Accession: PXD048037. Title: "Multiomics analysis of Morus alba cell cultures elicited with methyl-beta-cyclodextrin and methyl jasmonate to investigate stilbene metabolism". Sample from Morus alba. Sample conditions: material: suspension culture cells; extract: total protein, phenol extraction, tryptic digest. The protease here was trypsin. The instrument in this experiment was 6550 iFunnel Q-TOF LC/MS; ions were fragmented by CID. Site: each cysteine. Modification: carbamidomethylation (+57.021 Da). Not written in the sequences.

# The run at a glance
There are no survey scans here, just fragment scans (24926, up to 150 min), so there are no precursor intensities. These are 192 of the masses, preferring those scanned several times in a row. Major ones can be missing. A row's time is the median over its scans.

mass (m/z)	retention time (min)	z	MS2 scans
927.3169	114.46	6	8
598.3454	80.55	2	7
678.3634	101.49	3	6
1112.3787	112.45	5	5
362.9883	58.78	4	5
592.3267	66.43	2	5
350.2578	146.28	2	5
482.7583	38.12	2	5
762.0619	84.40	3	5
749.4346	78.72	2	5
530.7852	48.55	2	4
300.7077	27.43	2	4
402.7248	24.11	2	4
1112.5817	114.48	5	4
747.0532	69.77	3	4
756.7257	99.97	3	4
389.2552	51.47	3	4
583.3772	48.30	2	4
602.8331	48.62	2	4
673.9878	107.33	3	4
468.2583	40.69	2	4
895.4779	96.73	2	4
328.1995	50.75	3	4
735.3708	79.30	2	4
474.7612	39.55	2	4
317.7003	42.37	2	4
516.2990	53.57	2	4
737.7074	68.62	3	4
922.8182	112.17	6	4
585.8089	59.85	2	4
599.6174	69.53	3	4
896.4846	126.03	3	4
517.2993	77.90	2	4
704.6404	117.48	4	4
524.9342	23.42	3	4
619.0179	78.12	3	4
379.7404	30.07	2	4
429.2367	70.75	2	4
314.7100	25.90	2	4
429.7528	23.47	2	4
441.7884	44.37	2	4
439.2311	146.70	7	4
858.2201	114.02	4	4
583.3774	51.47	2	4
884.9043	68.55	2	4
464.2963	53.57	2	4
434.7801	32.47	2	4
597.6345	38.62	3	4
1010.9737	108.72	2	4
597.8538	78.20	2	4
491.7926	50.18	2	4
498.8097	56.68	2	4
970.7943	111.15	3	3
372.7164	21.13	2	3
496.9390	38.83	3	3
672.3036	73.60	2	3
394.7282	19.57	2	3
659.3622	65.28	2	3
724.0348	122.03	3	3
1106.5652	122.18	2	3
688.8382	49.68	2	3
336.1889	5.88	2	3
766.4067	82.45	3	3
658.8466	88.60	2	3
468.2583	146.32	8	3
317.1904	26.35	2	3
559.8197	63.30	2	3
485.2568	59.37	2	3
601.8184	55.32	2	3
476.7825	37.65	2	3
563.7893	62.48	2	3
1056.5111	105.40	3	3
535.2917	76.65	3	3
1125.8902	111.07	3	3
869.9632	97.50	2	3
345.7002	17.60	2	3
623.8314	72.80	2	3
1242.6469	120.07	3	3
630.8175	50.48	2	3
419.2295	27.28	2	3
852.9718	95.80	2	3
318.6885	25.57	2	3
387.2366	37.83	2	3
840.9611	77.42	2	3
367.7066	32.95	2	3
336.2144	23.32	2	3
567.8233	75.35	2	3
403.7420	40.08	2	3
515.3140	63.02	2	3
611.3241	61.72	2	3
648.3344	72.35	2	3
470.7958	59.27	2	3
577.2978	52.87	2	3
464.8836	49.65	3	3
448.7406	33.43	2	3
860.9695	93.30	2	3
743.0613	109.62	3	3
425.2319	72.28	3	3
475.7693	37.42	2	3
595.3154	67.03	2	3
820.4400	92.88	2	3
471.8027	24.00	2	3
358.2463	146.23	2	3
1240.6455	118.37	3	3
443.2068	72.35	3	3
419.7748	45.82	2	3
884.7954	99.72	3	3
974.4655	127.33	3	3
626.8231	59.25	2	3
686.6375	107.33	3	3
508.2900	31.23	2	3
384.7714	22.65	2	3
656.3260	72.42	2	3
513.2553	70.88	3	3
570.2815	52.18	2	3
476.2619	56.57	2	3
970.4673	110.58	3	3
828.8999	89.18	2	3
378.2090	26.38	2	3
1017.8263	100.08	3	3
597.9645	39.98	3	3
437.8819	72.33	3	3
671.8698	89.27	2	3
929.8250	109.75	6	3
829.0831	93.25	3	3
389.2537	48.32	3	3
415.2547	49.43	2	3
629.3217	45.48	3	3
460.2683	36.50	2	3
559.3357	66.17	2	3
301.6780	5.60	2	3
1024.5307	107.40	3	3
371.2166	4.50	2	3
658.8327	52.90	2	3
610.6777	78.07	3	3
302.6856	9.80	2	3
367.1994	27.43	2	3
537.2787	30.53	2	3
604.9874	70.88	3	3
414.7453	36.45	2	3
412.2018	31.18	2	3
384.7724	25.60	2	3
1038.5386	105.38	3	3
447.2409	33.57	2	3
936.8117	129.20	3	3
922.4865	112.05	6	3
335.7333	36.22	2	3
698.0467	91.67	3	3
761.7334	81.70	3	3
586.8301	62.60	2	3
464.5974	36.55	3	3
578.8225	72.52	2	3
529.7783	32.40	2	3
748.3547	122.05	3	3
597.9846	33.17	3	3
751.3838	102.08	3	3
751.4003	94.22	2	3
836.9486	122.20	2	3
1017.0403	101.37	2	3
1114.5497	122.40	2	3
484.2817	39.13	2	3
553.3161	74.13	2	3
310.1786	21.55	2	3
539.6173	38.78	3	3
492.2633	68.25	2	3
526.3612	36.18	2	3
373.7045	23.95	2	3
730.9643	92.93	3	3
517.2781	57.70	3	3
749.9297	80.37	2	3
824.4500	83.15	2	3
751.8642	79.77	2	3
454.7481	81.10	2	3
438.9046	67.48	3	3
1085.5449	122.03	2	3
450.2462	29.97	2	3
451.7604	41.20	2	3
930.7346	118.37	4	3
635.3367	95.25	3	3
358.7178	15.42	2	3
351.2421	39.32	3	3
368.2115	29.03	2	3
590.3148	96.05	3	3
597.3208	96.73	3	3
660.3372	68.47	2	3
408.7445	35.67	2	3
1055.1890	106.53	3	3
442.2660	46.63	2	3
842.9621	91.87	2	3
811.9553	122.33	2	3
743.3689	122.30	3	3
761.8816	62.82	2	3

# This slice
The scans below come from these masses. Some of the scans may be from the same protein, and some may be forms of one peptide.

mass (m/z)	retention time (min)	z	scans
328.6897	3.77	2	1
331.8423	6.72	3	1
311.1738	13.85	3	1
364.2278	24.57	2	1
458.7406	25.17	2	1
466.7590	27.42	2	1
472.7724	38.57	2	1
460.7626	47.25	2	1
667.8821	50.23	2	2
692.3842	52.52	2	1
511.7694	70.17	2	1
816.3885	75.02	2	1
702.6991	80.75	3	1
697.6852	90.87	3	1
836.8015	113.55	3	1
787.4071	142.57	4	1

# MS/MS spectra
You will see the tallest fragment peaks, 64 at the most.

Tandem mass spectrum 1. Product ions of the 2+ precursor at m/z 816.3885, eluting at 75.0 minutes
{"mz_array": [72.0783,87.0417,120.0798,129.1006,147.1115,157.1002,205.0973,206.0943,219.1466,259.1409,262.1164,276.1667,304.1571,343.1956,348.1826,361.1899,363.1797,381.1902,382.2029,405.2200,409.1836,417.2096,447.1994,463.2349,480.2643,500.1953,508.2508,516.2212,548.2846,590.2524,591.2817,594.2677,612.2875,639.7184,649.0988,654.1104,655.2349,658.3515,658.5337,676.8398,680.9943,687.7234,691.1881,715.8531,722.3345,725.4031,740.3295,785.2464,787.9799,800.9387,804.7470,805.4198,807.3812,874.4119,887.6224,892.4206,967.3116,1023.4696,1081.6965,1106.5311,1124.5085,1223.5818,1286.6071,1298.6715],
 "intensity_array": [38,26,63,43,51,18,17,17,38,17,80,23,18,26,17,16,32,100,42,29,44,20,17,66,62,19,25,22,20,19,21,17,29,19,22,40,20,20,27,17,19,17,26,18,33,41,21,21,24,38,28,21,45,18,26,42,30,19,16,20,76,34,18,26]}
Peptide: GFGFVTMSTVEEAEK (99%)
From: 31 kDa ribonucleoprotein (L484_017695, W9SGL6, Morus notabilis)
Assigned peaks: 72.08: imm(V), 120.08: imm(F), 129.10: y1-H2O, 147.11: y1, 205.10: b2, 262.12: b3, 381.19: a4, 409.18: b4, 508.25: b5, 591.28: b6-H2O, 612.29: y11²⁺, 722.33: b7-H2O, 740.33: b7, 807.38: precursor-H2O²⁺, 874.41: y8-H2O, 892.42: y8, 1023.47: y9, 1124.51: y10, 1223.58: y11

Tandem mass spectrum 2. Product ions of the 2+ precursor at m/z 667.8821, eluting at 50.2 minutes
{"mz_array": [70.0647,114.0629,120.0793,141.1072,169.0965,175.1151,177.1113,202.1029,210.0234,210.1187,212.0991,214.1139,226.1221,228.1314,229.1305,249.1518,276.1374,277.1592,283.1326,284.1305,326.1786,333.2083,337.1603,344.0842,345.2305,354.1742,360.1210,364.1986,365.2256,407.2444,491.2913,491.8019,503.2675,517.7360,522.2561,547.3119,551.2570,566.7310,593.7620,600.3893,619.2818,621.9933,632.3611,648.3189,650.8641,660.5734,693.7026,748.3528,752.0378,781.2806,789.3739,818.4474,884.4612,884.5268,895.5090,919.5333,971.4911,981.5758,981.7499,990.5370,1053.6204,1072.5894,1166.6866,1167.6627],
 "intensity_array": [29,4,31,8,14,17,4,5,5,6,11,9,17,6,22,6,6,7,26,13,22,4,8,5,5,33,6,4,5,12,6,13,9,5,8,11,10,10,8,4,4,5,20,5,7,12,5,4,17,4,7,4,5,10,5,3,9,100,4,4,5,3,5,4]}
Peptide: APGGAPANVAIAVAR (99%)
From: fructokinase (L484_003616, W9RP12, Morus notabilis)
Assigned peaks: 70.06: imm(P), 169.10: b2, 226.12: b3, 229.13: y2-NH3, 326.18: a5, 345.23: y3, 354.17: b5, 407.24: y8²⁺, 491.29: y10²⁺, 600.39: y6, 619.28: b8-NH3, 632.36: y14²⁺, 789.37: b10-NH3, 884.53: y9, 981.58: y10, 990.54: b12, 1072.59: b13-NH3, 1166.69: y13

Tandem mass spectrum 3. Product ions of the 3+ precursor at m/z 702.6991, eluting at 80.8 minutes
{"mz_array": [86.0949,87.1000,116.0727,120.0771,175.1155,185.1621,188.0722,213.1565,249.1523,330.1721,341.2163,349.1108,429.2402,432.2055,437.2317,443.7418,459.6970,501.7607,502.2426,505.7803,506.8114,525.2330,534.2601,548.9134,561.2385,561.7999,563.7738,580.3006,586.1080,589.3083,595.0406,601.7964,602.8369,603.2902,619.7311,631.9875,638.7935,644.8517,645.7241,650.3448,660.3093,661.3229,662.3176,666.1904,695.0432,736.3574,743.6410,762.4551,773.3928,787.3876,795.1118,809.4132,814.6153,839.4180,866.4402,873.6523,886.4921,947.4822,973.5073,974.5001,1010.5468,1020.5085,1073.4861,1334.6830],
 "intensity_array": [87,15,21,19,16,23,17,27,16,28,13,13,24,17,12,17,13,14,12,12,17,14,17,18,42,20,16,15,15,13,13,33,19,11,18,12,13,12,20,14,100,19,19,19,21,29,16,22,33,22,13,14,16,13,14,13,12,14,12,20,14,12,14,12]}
Peptide: SAK[+43.0058]VFHYGSISLIVEPCR (85%)
From: fructokinase (L484_003616, W9RP12, Morus notabilis)
Assigned peaks: 86.09: imm(L/I), 120.08: imm(F), 175.12: y1, 330.17: b3, 429.24: b4, 432.21: y3, 443.74: y7²⁺, 502.24: b9-NH3²⁺, 561.24: y4, 601.80: b11-H2O²⁺, 660.31: y5, 773.39: y6, 839.42: y14²⁺, 886.49: y7, 973.51: y8, 974.50: y16²⁺, 1020.51: b9

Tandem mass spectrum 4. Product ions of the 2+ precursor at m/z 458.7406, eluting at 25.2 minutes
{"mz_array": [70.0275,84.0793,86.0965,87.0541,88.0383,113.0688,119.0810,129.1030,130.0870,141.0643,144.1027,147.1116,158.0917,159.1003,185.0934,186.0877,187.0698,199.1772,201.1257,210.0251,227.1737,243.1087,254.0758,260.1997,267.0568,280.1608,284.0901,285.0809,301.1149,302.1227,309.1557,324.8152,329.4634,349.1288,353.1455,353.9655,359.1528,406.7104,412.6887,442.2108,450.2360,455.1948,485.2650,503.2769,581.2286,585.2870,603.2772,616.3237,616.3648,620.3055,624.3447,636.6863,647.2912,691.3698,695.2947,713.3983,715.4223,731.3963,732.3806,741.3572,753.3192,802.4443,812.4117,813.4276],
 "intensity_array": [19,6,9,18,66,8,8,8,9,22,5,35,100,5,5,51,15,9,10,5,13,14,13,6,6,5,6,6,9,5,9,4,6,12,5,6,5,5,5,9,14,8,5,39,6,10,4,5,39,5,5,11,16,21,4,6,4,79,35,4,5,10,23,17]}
Peptide: NADLDQIK (99%)
From: SHSP domain-containing protein (L484_016474, W9QR81, Morus notabilis)
Assigned peaks: 86.10: imm(L/I), 87.05: a1, 88.04: imm(D), 129.10: y1-H2O, 130.09: y1-NH3, 147.11: y1, 158.09: a2, 186.09: b2, 187.07: int. AD, 260.20: y2, 284.09: b3-NH3, 301.11: b3, 450.24: precursor-NH3²⁺, 485.27: y4-H2O, 503.28: y4, 616.36: y5, 731.40: y6, 802.44: y7

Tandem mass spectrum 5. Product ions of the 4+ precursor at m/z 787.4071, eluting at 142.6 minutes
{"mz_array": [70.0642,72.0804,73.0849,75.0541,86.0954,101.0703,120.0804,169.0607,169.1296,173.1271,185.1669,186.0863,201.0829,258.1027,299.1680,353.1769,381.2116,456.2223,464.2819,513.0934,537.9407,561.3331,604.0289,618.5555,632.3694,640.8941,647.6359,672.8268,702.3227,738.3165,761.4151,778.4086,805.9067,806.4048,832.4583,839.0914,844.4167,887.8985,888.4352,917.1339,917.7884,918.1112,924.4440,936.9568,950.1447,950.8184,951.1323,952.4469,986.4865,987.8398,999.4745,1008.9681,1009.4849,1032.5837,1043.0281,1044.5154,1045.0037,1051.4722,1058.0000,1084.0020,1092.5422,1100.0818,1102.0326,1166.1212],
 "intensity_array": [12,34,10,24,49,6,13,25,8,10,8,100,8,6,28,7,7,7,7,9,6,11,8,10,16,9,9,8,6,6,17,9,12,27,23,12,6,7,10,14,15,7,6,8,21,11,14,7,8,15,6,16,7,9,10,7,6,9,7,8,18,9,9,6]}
Peptide: GQIVSFGEMLIDFVPTVSGVSLAEAPGFLK, carrying a calcium ion in place of two protons (+37.947 Da) at an undetermined site (40%)
From: fructokinase (L484_003616, W9RP12, Morus notabilis), if the peptide is right
Assigned peaks: 70.06: imm(P), 72.08: imm(V), 86.10: imm(L/I), 101.07: imm(Q), 120.08: imm(F), 169.06: b2-NH3, 186.09: b2, 299.17: b3, 381.21: y7²⁺, 464.28: y4, 561.33: y5, 632.37: y6, 761.42: y7, 778.41: y16-NH3²⁺, 832.46: y8, 986.49: y19²⁺, 1032.58: y10, 1043.03: y20²⁺, 1044.52: b10-H2O

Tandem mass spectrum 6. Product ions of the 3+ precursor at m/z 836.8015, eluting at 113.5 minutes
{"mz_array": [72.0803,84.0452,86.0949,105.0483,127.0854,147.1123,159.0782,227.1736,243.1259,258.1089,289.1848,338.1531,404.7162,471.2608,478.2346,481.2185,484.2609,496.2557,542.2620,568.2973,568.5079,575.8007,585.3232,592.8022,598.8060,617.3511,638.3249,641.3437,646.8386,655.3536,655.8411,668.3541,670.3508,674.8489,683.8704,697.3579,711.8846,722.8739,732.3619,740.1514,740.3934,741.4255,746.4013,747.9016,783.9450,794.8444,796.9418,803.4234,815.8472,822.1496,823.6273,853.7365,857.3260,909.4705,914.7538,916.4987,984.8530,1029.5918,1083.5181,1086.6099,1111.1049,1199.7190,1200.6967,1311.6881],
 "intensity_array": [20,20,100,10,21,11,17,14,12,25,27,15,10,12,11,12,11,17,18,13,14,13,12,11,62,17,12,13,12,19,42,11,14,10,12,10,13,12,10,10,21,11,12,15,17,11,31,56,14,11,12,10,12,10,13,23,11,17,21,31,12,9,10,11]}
Peptide: LGHNFVGTEQILLGLIGEGTGIAAK (99%)
From: Chaperone protein ClpC (L484_005194, W9R8X7, Morus notabilis)
Assigned peaks: 72.08: imm(V), 84.05: imm(E-H2O), 86.09: imm(L/I), 147.11: y1, 227.17: int. IL, 258.11: int. EQ, 289.18: y3, 478.23: b9²⁺, 542.26: b10²⁺, 598.81: b11²⁺, 617.35: y7, 646.84: b12-NH3²⁺, 655.35: b12²⁺, 668.35: b6, 711.88: b13²⁺, 740.39: b14²⁺, 746.40: y8, 796.94: b15²⁺, 803.42: y9, 916.50: y10, 1029.59: y11, 1083.52: b10, 1086.61: y12

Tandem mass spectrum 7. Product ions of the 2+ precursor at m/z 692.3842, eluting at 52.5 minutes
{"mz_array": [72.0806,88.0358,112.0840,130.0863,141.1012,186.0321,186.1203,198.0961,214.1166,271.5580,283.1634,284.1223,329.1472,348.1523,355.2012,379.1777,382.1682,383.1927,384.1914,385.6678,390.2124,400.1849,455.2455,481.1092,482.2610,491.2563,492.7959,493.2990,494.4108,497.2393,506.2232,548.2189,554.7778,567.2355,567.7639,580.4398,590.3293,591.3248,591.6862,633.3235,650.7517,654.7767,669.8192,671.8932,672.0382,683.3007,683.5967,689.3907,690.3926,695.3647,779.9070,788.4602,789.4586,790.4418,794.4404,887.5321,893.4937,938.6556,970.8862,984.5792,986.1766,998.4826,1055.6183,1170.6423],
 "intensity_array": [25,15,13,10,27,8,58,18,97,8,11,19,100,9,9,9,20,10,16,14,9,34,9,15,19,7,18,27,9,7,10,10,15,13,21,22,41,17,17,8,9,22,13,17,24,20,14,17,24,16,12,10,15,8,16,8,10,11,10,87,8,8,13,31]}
Peptide: NVDAPVVVVTGASR (99%)
From: 3-oxoacyl-[acyl-carrier-protein] reductase (L484_006908, W9RYU2, Morus notabilis)
Assigned peaks: 72.08: imm(V), 186.12: a2, 214.12: b2, 284.12: int. DAP, 329.15: b3, 382.17: b4-H2O, 383.19: int. VDAP, 390.21: y4, 400.18: b4, 491.26: y5, 492.80: y10²⁺, 497.24: b5, 590.33: y6, 689.39: y7, 695.36: b7, 788.46: y8, 794.44: b8, 887.53: y9, 893.49: b9, 984.58: y10, 1055.62: y11, 1170.64: y12

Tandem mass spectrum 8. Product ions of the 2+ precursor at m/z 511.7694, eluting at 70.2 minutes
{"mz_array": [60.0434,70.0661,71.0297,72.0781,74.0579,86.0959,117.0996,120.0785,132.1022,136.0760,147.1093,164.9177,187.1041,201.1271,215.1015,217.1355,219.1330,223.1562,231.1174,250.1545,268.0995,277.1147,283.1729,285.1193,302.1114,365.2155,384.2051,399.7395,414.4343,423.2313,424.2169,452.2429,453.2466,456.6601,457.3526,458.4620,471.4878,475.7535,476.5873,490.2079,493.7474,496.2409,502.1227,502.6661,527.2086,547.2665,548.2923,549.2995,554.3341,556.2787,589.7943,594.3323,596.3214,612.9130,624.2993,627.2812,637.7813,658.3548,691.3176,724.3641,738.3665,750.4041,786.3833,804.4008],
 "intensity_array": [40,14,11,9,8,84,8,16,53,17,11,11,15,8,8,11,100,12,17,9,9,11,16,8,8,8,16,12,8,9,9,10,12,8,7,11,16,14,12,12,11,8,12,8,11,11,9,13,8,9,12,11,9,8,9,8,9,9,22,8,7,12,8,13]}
Peptide: VFHYGSISL (98%)
From: fructokinase (L484_003616, W9RP12, Morus notabilis)
Assigned peaks: 60.04: imm(S), 72.08: imm(V), 86.10: imm(L/I), 120.08: imm(F), 132.10: y1, 136.08: imm(Y), 201.13: y2-H2O, 219.13: y2, 384.21: b3, 547.27: b4, 691.32: b6, 786.38: b7-H2O, 804.40: b7

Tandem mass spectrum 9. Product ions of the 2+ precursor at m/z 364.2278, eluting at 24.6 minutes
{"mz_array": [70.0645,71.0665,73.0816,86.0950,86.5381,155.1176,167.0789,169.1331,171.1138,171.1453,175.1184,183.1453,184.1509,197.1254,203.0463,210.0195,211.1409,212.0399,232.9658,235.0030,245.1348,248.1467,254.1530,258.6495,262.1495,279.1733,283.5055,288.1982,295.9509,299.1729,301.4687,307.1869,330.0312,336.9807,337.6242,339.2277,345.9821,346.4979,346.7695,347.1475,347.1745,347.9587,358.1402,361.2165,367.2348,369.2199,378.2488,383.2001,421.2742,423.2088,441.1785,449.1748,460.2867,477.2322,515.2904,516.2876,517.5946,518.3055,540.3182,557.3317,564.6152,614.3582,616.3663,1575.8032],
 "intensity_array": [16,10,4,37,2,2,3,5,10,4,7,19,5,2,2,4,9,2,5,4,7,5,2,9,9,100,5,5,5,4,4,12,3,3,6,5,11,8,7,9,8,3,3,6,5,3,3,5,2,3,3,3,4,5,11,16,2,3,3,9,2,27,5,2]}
Peptide: LGPVVSR (99%)
From: aminobutyraldehyde dehydrogenase (L484_004750, W9SJU7, Morus notabilis)
Assigned peaks: 70.06: imm(P), 86.10: imm(L/I), 171.11: b2, 175.12: y1, 262.15: y2, 279.17: y5²⁺, 299.17: y6-NH3²⁺, 361.22: y3, 367.23: b4, 460.29: y4, 540.32: y5-NH3, 557.33: y5, 614.36: y6

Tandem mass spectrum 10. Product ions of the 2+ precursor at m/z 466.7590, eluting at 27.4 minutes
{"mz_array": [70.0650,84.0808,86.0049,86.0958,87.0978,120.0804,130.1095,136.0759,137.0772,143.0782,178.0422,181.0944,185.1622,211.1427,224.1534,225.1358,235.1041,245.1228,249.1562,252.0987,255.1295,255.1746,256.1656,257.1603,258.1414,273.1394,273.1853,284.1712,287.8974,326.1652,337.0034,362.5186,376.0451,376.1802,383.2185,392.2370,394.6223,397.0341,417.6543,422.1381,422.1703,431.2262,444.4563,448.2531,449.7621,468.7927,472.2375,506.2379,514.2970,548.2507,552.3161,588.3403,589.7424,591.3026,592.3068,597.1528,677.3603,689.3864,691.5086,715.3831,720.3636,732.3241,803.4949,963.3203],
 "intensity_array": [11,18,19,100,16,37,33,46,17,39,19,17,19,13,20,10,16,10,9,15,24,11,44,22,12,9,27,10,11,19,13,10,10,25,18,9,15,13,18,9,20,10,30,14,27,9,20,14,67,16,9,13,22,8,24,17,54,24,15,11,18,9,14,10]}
Peptide: AALYGPAAAK (80%)
From: Uncharacterized calcium-binding protein (L484_024866, W9QWW3, Morus notabilis), if the peptide is right
Assigned peaks: 70.07: imm(P), 84.08: imm(K-NH3), 86.10: imm(L/I), 87.10: imm(L/I) M+1, 136.08: imm(Y), 256.17: b3, 431.23: int. LYGP, 514.30: y6, 677.36: y7, 715.38: b8

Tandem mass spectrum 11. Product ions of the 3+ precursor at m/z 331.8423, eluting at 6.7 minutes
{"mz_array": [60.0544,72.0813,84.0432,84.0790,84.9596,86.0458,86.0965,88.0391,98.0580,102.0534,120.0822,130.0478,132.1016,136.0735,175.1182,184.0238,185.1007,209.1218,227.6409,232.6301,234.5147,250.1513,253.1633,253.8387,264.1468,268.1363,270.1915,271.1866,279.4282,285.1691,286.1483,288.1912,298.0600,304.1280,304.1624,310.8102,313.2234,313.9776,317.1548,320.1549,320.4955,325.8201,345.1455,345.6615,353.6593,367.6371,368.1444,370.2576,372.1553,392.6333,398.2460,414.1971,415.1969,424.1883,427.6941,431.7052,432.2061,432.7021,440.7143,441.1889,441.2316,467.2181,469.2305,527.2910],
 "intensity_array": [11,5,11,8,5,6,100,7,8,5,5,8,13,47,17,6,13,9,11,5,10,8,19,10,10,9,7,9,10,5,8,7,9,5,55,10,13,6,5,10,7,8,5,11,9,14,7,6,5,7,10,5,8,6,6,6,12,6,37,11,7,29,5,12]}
Peptide: IRQEYER (99%)
From: V-type proton ATPase subunit E (L484_012086, W9RQ18, Morus notabilis)
Assigned peaks: 84.04: imm(E-H2O), 86.10: imm(L/I), 102.05: imm(E), 136.07: imm(Y), 175.12: y1, 253.16: b2-NH3, 264.15: b4²⁺, 270.19: b2, 286.15: y2-H2O, 304.16: y2, 353.66: y5-H2O²⁺, 370.26: a3, 398.25: b3, 431.71: y6-H2O²⁺, 432.21: y6-NH3²⁺, 440.71: y6²⁺, 467.22: y3, 527.29: b4

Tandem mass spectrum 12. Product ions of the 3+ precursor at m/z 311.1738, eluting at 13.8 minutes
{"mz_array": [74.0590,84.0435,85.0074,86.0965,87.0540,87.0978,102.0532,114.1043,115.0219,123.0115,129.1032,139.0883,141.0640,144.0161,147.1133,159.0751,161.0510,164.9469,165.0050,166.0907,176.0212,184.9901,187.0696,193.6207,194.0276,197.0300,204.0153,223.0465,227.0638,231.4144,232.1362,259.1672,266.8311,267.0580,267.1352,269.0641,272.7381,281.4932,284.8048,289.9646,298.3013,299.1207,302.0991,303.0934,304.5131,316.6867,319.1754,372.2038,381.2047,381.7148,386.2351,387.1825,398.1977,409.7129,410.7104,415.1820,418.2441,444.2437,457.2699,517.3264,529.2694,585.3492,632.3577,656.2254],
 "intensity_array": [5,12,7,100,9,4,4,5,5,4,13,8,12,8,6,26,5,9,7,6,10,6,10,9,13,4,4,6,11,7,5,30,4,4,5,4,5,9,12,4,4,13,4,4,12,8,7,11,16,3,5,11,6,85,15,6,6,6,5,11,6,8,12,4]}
Peptide: LGEDIEKK (90%)
From: 3-oxoacyl-[acyl-carrier-protein] reductase (L484_006908, W9RYU2, Morus notabilis)
Assigned peaks: 74.06: y1²⁺, 84.04: imm(E-H2O), 86.10: imm(L/I), 102.05: imm(E), 129.10: y1-H2O, 147.11: y1, 159.08: int. GE-CO, 187.07: int. GE, 193.62: y3-H2O²⁺, 259.17: y4²⁺, 302.10: int. GED, 316.69: y5²⁺, 372.20: y6-H2O²⁺, 381.20: y6²⁺, 386.24: y3-H2O, 387.18: a4, 409.71: y7²⁺, 415.18: b4, 517.33: y4, 632.36: y5

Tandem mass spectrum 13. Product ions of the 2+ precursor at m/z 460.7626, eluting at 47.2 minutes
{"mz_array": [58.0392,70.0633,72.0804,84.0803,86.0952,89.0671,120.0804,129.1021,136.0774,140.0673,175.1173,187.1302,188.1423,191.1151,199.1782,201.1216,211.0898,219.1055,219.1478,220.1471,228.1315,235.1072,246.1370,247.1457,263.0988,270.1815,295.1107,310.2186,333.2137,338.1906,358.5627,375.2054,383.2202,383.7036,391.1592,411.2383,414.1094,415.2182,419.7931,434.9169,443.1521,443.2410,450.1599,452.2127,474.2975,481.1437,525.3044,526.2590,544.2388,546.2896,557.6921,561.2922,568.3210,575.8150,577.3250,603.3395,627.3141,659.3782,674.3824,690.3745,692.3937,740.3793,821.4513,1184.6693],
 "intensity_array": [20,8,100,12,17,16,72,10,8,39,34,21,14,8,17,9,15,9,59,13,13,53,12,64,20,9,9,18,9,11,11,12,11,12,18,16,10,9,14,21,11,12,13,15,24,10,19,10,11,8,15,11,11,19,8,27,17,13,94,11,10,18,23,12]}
Peptide: VFAESVLR (98%)
From: V-type proton ATPase subunit C (L484_008700, W9RB82, Morus notabilis)
Assigned peaks: 72.08: imm(V), 86.10: imm(L/I), 120.08: imm(F), 175.12: y1, 219.15: a2, 247.15: b2, 474.30: y4, 603.34: y5, 674.38: y6, 821.45: y7

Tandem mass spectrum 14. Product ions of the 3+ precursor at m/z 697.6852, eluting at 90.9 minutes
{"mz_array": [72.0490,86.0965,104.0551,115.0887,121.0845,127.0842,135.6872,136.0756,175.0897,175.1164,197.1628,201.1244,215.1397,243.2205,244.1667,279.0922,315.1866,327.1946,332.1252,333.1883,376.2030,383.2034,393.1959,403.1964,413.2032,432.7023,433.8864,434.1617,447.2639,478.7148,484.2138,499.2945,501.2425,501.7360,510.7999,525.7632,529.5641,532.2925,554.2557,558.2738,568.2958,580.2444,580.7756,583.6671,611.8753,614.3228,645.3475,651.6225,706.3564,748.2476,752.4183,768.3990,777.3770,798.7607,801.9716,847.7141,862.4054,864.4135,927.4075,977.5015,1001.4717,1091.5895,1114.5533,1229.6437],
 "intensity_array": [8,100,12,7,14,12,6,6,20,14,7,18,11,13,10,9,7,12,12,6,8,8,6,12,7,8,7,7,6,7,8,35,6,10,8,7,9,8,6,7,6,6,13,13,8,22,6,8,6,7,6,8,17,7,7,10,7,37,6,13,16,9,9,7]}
Peptide: AMEVAK[+43.0058]EAGALLSYDPNLR (90%)
From: fructokinase (L484_003616, W9RP12, Morus notabilis)
Assigned peaks: 86.10: imm(L/I), 104.06: imm(M), 136.08: imm(Y), 175.09: a2, 175.12: y1, 201.12: int. LS, 332.13: b3, 484.21: b5-H2O, 499.29: y4, 501.24: b10²⁺, 614.32: y5, 645.35: y12²⁺, 777.38: y6, 864.41: y7, 977.50: y8, 1001.47: b10, 1114.55: b11

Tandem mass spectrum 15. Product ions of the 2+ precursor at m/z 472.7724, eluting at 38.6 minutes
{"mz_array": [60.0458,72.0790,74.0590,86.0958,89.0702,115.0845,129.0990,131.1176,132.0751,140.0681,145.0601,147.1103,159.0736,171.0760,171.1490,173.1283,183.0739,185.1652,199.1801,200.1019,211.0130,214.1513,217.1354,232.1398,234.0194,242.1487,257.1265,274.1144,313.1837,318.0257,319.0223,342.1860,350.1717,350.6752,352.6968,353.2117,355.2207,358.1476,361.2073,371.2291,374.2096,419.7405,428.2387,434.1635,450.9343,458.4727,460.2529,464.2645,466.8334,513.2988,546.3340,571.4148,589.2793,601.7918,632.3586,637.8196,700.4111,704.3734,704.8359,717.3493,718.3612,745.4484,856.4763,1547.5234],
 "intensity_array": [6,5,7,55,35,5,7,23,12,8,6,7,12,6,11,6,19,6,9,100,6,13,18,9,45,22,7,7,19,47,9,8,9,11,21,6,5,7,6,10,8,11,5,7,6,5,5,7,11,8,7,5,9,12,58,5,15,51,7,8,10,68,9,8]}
Peptide: AQISALVDK (95%)
From: Chaperone protein ClpC (L484_005194, W9R8X7, Morus notabilis)
Assigned peaks: 72.08: imm(V), 86.10: imm(L/I), 147.11: y1, 183.07: b2-NH3, 200.10: b2, 313.18: b3, 361.21: y3, 371.23: int. SALV, 464.26: precursor-NH3²⁺, 632.36: y6, 745.45: y7, 856.48: y8-NH3

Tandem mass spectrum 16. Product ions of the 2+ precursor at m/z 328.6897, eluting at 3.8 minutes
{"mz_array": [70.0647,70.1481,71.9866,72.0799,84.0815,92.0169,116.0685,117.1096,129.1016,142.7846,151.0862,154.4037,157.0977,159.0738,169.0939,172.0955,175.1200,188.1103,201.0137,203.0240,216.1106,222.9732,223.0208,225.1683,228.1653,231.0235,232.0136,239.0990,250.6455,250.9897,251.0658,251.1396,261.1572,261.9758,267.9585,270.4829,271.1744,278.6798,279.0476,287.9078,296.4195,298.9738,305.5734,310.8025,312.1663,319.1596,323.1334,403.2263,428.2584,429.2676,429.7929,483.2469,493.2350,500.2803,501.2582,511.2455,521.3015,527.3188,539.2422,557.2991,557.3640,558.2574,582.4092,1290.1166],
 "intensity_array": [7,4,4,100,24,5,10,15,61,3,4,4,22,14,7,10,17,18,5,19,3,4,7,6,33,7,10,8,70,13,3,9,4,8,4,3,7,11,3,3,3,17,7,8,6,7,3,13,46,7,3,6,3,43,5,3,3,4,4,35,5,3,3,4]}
Peptide: VGPAANK (85%)
From: Polyadenylate-binding protein RBP45 (L484_017833, W9QQ20, Morus notabilis)
Assigned peaks: 70.06: imm(P), 72.08: imm(V), 84.08: imm(K-NH3), 129.10: a2, 157.10: b2, 250.65: y5²⁺, 261.16: y2, 403.23: y4, 483.25: y5-NH3, 493.24: b6-NH3, 500.28: y5, 557.30: y6

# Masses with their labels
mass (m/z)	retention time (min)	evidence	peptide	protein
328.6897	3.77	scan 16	VGPAANK	Polyadenylate-binding protein RBP45 (W9QQ20)
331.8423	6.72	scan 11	IRQEYER	V-type proton ATPase subunit E (W9RQ18)
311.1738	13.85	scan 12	LGEDIEKK	3-oxoacyl-[acyl-carrier-protein] reductase (W9RYU2)
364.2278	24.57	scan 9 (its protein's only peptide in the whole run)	LGPVVSR	aminobutyraldehyde dehydrogenase (W9SJU7) (rests on one peptide)
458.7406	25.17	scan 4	NADLDQIK	SHSP domain-containing protein (W9QR81)
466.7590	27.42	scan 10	AALYGPAAAK (uncertain)	Uncharacterized calcium-binding protein (W9QWW3), if the peptide is right
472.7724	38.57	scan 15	AQISALVDK	Chaperone protein ClpC (W9R8X7)
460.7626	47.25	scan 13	VFAESVLR	V-type proton ATPase subunit C (W9RB82)
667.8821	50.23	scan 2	APGGAPANVAIAVAR	fructokinase (W9RP12)
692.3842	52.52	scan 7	NVDAPVVVVTGASR	3-oxoacyl-[acyl-carrier-protein] reductase (W9RYU2)
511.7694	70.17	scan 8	VFHYGSISL	fructokinase (W9RP12)
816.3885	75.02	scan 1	GFGFVTMSTVEEAEK	31 kDa ribonucleoprotein (W9SGL6)
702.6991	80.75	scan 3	SAK[+43.0058]VFHYGSISLIVEPCR	fructokinase (W9RP12)
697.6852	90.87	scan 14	AMEVAK[+43.0058]EAGALLSYDPNLR	fructokinase (W9RP12)
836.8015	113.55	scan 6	LGHNFVGTEQILLGLIGEGTGIAAK	Chaperone protein ClpC (W9R8X7)
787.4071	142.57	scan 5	GQIVSFGEMLIDFVPTVSGVSLAEAPGFLK plus a calcium ion in place of two protons (+37.947 Da), site not determined (only a guess)	fructokinase (W9RP12), if the peptide is right

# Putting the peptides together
- Scans 2, 3, 8 and 14: 4 peptides of fructokinase (L484_003616, W9RP12, Morus notabilis). These scans cover residues 42-56, 137-154 and 160-178 of its 330 residues. Scan 5 may belong here too.
- Scans 6 and 15: 2 peptides of Chaperone protein ClpC (L484_005194, W9R8X7, Morus notabilis). These scans cover residues 113-137 and 528-536 of its 571 residues.
- Scans 7 and 12: 2 peptides of 3-oxoacyl-[acyl-carrier-protein] reductase (L484_006908, W9RYU2, Morus notabilis). These scans cover residues 74-87 and 268-275 of its 320 residues.